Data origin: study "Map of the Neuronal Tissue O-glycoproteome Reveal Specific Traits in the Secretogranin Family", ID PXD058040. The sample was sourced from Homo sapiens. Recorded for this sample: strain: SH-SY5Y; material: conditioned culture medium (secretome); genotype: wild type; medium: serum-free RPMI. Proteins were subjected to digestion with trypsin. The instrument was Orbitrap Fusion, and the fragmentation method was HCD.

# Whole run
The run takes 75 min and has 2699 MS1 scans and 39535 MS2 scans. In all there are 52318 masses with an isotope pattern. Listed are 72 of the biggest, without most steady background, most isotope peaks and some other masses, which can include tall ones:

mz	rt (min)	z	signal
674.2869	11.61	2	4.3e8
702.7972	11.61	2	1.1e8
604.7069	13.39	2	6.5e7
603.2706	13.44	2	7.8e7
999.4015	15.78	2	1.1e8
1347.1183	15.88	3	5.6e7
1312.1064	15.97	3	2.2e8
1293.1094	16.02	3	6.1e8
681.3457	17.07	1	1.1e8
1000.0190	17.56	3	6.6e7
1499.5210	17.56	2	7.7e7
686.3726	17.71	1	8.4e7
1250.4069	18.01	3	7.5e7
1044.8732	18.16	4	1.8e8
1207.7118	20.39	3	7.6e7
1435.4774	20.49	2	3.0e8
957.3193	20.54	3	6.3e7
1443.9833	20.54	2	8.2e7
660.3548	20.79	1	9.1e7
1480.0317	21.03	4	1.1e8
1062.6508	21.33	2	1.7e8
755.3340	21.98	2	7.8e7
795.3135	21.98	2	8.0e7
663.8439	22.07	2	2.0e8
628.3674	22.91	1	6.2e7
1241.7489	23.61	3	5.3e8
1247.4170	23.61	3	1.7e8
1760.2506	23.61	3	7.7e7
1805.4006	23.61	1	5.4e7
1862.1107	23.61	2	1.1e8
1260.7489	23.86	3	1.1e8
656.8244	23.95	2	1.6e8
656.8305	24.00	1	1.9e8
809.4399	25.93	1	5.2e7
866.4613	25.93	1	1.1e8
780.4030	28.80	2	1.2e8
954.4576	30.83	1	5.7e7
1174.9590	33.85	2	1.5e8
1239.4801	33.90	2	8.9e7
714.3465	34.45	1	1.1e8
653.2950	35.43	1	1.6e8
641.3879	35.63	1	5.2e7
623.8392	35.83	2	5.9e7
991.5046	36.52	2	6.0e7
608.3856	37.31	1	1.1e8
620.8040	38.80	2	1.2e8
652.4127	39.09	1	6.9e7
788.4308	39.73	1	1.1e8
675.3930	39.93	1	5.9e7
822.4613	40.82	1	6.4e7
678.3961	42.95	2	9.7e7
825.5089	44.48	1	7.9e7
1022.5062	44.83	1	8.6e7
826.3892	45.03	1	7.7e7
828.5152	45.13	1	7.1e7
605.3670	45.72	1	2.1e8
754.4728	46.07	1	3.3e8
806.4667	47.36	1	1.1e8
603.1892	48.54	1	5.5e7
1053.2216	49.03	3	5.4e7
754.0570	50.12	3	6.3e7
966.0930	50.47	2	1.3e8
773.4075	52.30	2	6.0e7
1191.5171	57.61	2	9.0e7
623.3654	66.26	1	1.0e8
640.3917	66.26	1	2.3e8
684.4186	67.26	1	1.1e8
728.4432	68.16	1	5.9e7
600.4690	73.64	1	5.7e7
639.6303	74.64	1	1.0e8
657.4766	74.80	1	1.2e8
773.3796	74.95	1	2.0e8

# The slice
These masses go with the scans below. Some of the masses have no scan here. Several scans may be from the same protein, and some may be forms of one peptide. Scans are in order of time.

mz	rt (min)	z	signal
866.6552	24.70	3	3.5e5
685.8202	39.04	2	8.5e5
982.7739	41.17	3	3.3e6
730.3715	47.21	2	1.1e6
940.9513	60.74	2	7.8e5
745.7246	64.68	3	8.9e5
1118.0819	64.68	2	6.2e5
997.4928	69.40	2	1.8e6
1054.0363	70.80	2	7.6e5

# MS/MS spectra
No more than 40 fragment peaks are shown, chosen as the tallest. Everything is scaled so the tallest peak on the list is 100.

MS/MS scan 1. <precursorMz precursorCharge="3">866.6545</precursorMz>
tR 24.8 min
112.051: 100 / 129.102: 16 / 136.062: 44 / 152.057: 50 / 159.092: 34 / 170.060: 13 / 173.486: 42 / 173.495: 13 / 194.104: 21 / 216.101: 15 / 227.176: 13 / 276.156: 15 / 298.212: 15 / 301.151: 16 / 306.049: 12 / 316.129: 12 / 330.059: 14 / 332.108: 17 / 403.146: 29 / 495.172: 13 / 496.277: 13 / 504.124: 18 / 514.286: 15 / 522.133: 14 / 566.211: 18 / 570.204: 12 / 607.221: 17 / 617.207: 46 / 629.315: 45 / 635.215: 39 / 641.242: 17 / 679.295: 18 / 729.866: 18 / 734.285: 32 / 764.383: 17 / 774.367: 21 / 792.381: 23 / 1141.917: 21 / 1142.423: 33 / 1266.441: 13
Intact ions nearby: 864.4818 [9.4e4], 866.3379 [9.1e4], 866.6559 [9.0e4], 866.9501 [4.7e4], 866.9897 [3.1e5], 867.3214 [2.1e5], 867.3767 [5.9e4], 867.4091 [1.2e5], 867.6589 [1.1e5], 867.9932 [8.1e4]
Matched peaks:
129.102 y1-H2O
159.092 imm W
276.156 y2
316.129 b2
1141.917 y19^2+
1142.423 y19^2+ 13C
1266.441 y10
Sequences that fit:
#1 WEGEDEDEDVKDNWDDDDDEK (confidence 60%)
Protein: Eukaryotic translation initiation factor 3 subunit J (EIF3J, O75822), if the peptide is right

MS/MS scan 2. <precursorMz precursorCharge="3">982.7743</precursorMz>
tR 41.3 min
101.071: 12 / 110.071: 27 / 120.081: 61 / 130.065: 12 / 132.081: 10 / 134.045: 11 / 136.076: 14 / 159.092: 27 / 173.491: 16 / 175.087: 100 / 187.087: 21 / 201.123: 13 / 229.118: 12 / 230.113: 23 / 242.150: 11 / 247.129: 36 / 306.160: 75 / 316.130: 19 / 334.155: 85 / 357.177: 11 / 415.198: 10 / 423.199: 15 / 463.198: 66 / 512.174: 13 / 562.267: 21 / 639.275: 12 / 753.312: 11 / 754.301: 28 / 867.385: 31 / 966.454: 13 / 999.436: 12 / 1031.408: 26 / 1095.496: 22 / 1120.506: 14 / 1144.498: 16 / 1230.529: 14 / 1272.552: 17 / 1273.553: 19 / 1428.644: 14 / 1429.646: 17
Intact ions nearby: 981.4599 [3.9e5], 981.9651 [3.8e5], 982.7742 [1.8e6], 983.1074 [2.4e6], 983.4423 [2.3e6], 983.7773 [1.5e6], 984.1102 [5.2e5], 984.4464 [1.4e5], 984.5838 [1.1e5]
Matched peaks:
101.071 imm Q
110.071 imm H
120.081 imm F
134.045 y1
136.076 imm Y
159.092 imm W
201.123 IS internal
229.118 y2-H2O
242.150 LQ internal
247.129 y2
306.160 a2
316.130 WE internal
334.155 b2
357.177 y3-H2O
415.198 WEV internal
423.199 HGID internal
463.198 b3
562.267 b4
999.436 y9
1144.498 y10-H2O
1428.644 b12
1429.646 b12 13C
Sequences that fit:
#1 FWEVISDEHGIDPTGTYHGDSDLQLD (confidence 90%)
Protein: Tubulin beta chain (TUBB, P07437)

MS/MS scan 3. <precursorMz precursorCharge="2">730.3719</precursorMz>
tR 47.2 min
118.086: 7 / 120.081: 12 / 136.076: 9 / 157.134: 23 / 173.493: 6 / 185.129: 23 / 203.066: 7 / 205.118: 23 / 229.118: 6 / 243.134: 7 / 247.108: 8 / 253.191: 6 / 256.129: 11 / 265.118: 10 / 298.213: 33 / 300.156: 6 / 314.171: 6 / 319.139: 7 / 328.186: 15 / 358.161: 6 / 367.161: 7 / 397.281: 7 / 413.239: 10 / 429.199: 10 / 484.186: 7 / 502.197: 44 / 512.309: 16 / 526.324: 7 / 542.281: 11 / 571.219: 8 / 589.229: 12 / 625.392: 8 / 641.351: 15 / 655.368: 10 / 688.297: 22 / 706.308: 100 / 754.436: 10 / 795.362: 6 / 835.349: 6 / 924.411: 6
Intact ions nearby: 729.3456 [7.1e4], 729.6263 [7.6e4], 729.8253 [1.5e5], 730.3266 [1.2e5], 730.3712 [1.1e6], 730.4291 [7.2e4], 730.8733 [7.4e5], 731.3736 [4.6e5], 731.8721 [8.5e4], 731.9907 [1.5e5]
Matched peaks:
118.086 y1
157.134 a2
185.129 b2
203.066 DS internal
205.118 y2
229.118 DL internal
243.134 LE internal
256.129 PGT internal
298.213 b3
328.186 LVD internal
358.161 DLE internal
397.281 b4
502.197 PGTMD internal
512.309 b5
589.229 PGTMDS internal
625.392 b6
688.297 y7-H2O
706.308 y7
754.436 b7
835.349 y8
Sequences that fit:
#1 AILVDLEPGTMDSV (confidence 99%)
Protein: Tubulin beta chain (TUBB, P07437) (or a close relative)

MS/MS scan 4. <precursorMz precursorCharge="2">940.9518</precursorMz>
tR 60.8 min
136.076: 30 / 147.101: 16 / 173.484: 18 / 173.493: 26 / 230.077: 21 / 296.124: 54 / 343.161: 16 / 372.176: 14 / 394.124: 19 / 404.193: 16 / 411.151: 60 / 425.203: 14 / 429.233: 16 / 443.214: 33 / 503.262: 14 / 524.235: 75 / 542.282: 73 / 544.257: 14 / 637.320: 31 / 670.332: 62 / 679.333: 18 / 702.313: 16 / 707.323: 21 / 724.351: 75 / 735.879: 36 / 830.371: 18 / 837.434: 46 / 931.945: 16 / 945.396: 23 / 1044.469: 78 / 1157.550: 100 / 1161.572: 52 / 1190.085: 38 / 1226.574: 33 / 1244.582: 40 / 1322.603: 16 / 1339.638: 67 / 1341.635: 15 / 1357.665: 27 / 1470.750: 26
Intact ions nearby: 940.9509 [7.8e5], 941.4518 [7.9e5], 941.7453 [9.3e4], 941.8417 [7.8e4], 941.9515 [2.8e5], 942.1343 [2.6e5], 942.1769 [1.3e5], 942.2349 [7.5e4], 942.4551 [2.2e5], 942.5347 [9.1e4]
Matched peaks:
136.076 imm Y
230.077 DN internal
296.124 y2
343.161 QDV internal
372.176 b3
394.124 y3-NH3
411.151 y3
425.203 b4-H2O
429.233 SLLD internal
443.214 b4
524.235 y4
542.282 b5
637.320 y5
702.313 b6
707.323 y6-NH3
724.351 y6
830.371 b7
837.434 y7
931.945 parent-H2O^2+
945.396 b8
1044.469 b9
1157.550 b10
1161.572 y10-H2O
1226.574 b11-H2O
1244.582 b11
1322.603 y11-NH3
1357.665 b12
1470.750 b13
Sequences that fit:
#1 ELEAVC[Carbamidomethyl]QDVLSLLDNY (confidence 99%)
Protein: 14-3-3 protein gamma (YWHAG, P61981)

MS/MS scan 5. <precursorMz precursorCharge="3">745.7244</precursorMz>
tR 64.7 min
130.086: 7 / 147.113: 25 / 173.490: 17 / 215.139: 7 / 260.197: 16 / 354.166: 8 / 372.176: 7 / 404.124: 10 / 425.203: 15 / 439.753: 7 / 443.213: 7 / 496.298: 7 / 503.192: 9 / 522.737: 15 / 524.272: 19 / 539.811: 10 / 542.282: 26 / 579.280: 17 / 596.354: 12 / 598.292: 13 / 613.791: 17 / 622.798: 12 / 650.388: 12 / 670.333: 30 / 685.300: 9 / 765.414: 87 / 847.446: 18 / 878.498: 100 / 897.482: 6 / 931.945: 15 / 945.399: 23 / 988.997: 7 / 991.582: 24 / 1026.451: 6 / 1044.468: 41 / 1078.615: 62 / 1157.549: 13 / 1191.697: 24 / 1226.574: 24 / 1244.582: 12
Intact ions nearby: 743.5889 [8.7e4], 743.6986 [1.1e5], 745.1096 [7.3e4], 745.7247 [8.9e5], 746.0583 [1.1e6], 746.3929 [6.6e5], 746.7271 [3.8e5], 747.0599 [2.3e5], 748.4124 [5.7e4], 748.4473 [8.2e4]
Relative to scan 4, this peptide measures about 354.26 Da heavier. The peaks in common include that scan's b3, b4, b5, b8, b9, b10 and b11. Shifted by that mass: scan 4's y2 to 650.388 (y5 here), y3 to 765.414 (y6 here), y4 to 878.498 (y7 here), y5 to 991.582 (y8 here), y6 to 1078.615 (y9 here).
Matched peaks:
130.086 y1-NH3
147.113 y1
215.139 a2
260.197 y2
354.166 b3-H2O
372.176 b3
404.124 C[Carbamidomethyl]QD internal
425.203 b4-H2O
439.753 y7^2+
443.213 b4
496.298 y8^2+
503.192 VC[Carbamidomethyl]QD internal
524.272 b5-H2O
539.811 y9^2+
542.282 b5
596.354 y10^2+
650.388 y5
765.414 y6
847.446 y14^2+
878.498 y7
945.399 b8
991.582 y8
1026.451 b9-H2O
1044.468 b9
1078.615 y9
1157.549 b10
1191.697 y10
1226.574 b11-H2O
1244.582 b11
Sequences that fit:
#1 ELEAVC[Carbamidomethyl]QDVLSLLDNYLIK (confidence 99%)
Protein: 14-3-3 protein gamma (YWHAG, P61981)

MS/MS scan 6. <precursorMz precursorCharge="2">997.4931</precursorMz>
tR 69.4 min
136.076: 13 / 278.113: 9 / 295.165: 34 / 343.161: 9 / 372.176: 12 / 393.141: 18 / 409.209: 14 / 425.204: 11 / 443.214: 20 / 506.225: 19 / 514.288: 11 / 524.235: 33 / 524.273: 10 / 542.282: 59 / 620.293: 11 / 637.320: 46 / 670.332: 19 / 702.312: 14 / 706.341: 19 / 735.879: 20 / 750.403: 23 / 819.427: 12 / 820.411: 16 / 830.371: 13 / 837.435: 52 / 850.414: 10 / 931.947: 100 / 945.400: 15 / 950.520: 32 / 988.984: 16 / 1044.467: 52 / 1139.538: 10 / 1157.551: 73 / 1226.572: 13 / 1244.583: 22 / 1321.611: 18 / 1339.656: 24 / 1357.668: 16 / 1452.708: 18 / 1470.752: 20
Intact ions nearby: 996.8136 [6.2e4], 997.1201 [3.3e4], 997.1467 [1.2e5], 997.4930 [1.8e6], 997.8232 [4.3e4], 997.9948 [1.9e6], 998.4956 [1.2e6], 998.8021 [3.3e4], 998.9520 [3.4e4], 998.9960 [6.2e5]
Relative to scan 4, this peptide measures about 113.08 Da heavier. Shared peaks include scan 4's b6, b7, b8, b9, b10, b11, b12 and b13. Shifted by that mass: scan 4's y2 to 409.209 (y3 here), y3 to 524.235 (y4 here), y4 to 637.320 (y5 here), y5 to 750.403 (y6 here), y6 to 837.435 (y7 here).
Matched peaks:
136.076 imm Y
278.113 NY internal
295.165 y2
343.161 QDV internal
372.176 b3
393.141 DNY internal
409.209 y3
425.204 b4-H2O
443.214 b4
506.225 y4-H2O
514.288 a5
524.235 y4
524.273 b5-H2O
542.282 b5
620.293 y5-NH3
637.320 y5
702.312 b6
750.403 y6
819.427 y7-H2O
820.411 y7-NH3
830.371 b7
837.435 y7
945.400 b8
950.520 y8
988.984 parent-NH3^2+
1044.467 b9
1139.538 b10-H2O
1157.551 b10
1226.572 b11-H2O
1244.583 b11
1339.656 b12-H2O
1357.668 b12
1452.708 y12
1470.752 b13
Sequences that fit:
#1 ELEAVC[Carbamidomethyl]QDVLSLLDNYL (confidence 99%)
Protein: 14-3-3 protein gamma (YWHAG, P61981)

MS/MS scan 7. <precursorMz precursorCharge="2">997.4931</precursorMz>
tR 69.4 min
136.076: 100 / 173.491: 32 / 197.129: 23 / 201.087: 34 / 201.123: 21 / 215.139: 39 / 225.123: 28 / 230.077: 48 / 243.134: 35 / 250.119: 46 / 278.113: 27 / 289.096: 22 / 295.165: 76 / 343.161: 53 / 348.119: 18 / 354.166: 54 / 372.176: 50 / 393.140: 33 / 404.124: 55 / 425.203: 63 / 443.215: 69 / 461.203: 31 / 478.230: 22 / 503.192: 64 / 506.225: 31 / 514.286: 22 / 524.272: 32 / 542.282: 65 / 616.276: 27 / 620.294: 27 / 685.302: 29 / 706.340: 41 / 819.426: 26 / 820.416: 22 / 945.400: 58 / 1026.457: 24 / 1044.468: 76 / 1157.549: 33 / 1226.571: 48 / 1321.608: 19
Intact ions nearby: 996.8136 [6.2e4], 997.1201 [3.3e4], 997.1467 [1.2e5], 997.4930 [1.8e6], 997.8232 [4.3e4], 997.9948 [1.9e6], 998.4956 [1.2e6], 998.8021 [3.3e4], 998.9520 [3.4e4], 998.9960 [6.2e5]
Same precursor as scan 6 and at about the same time. Shared peaks include scan 6's b3, b4, b5, b8, b9, b10 and y2.
Matched peaks:
136.076 imm Y
201.087 EA internal
201.123 LS internal
215.139 a2
225.123 b2-H2O
230.077 DN internal
243.134 b2
250.119 NY-CO internal
278.113 NY internal
289.096 C[Carbamidomethyl]Q internal
295.165 y2
343.161 QDV internal
354.166 b3-H2O
372.176 b3
393.140 DNY internal
404.124 C[Carbamidomethyl]QD internal
425.203 b4-H2O
443.215 b4
503.192 VC[Carbamidomethyl]QD internal
506.225 y4-H2O
514.286 a5
524.272 b5-H2O
542.282 b5
620.294 y5-NH3
819.426 y7-H2O
820.416 y7-NH3
945.400 b8
1026.457 b9-H2O
1044.468 b9
1157.549 b10
1226.571 b11-H2O
Sequences that fit:
#1 ELEAVC[Carbamidomethyl]QDVLSLLDNYL (confidence 99%)
Protein: 14-3-3 protein gamma (YWHAG, P61981)

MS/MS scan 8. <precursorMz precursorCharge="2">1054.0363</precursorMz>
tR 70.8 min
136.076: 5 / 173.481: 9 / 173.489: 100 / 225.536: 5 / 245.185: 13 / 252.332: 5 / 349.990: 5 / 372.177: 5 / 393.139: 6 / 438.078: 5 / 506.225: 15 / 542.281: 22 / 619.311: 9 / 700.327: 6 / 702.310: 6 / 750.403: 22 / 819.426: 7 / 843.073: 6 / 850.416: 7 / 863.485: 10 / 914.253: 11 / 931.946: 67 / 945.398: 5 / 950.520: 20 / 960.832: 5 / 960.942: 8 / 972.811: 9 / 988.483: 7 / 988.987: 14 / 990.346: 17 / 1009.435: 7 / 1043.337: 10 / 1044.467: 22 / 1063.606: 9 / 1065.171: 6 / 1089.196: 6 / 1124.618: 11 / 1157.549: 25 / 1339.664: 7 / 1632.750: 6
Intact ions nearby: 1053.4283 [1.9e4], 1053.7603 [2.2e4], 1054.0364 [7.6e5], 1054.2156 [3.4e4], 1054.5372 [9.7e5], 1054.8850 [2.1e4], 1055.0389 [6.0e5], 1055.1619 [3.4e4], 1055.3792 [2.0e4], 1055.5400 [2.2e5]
Relative to scan 6, this peptide measures about 113.09 Da heavier. Recurring here: that scan's b3, b5, b6, b8, b9 and b10. Moved by the same mass: that scan's y5 to 750.403 (y6 here), y6 to 863.485 (y7 here), y7 to 950.520 (y8 here), y8 to 1063.606 (y9 here).
Matched peaks:
136.076 imm Y
245.185 y2
372.177 b3
393.139 DNY internal
506.225 LDNY internal
542.281 b5
619.311 y5-H2O
702.310 b6
750.403 y6
863.485 y7
945.398 b8
950.520 y8
1044.467 b9
1063.606 y9
1157.549 b10
1339.664 b12-H2O
Sequences that fit:
#1 ELEAVC[Carbamidomethyl]QDVLSLLDNYLI (confidence 99%)
Protein: 14-3-3 protein gamma (YWHAG, P61981)

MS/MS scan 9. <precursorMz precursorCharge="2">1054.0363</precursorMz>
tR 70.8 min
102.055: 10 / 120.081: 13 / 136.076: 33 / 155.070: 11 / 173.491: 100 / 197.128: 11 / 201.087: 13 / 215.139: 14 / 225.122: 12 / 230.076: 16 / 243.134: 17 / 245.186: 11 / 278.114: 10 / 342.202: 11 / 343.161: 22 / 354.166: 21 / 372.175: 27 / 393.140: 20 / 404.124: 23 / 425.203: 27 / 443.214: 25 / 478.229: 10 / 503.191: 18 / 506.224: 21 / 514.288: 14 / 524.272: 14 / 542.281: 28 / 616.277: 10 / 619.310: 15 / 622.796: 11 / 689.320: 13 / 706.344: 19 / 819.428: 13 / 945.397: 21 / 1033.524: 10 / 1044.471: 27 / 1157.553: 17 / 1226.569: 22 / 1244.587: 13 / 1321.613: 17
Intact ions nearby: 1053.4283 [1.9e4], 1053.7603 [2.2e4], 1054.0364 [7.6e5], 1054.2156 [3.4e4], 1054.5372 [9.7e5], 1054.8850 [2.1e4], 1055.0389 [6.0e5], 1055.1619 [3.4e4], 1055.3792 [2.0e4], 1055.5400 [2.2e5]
The same precursor as scan 8 and at about the same time. Recurring here: that scan's b3, b5, b8, b9, b10 and y2.
Matched peaks:
102.055 a1
136.076 imm Y
201.087 EA internal
215.139 a2
225.122 b2-H2O
230.076 DN internal
243.134 b2
245.186 y2
278.114 NY internal
342.202 LLD internal
343.161 QDV internal
354.166 b3-H2O
372.175 b3
393.140 DNY internal
404.124 C[Carbamidomethyl]QD internal
425.203 b4-H2O
443.214 b4
503.191 VC[Carbamidomethyl]QD internal
506.224 LDNY internal
514.288 a5
524.272 b5-H2O
542.281 b5
619.310 y5-H2O
945.397 b8
1044.471 b9
1157.553 b10
1226.569 b11-H2O
1244.587 b11
Sequences that fit:
#1 ELEAVC[Carbamidomethyl]QDVLSLLDNYLI (confidence 99%)
Protein: 14-3-3 protein gamma (YWHAG, P61981)

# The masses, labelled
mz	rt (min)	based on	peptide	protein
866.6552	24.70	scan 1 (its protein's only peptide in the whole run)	WEGEDEDEDVKDNWDDDDDEK (uncertain)	EIF3J, if the peptide is right (rests on one peptide)
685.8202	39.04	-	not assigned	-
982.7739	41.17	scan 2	FWEVISDEHGIDPTGTYHGDSDLQLD	TUBB
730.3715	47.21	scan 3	AILVDLEPGTMDSV	TUBB (or a close relative)
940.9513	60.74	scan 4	ELEAVC[Carbamidomethyl]QDVLSLLDNY	YWHAG
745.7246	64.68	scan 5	ELEAVC[Carbamidomethyl]QDVLSLLDNYLIK	YWHAG
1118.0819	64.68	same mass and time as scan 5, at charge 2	ELEAVC[Carbamidomethyl]QDVLSLLDNYLIK	YWHAG
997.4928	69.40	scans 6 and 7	ELEAVC[Carbamidomethyl]QDVLSLLDNYL	YWHAG
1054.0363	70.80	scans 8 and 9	ELEAVC[Carbamidomethyl]QDVLSLLDNYLI	YWHAG

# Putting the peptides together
- Scans 2 and 3: 2 peptides of Tubulin beta chain (TUBB, P07437). These scans cover residues 20-45 and 63-76 of its 444 residues. 1 of the peptides could also come from a close relative.
- Scans 4, 5, 6, 7, 8 and 9: 4 peptides of 14-3-3 protein gamma (YWHAG, P61981). These scans cover residues 92-110 of its 247 residues.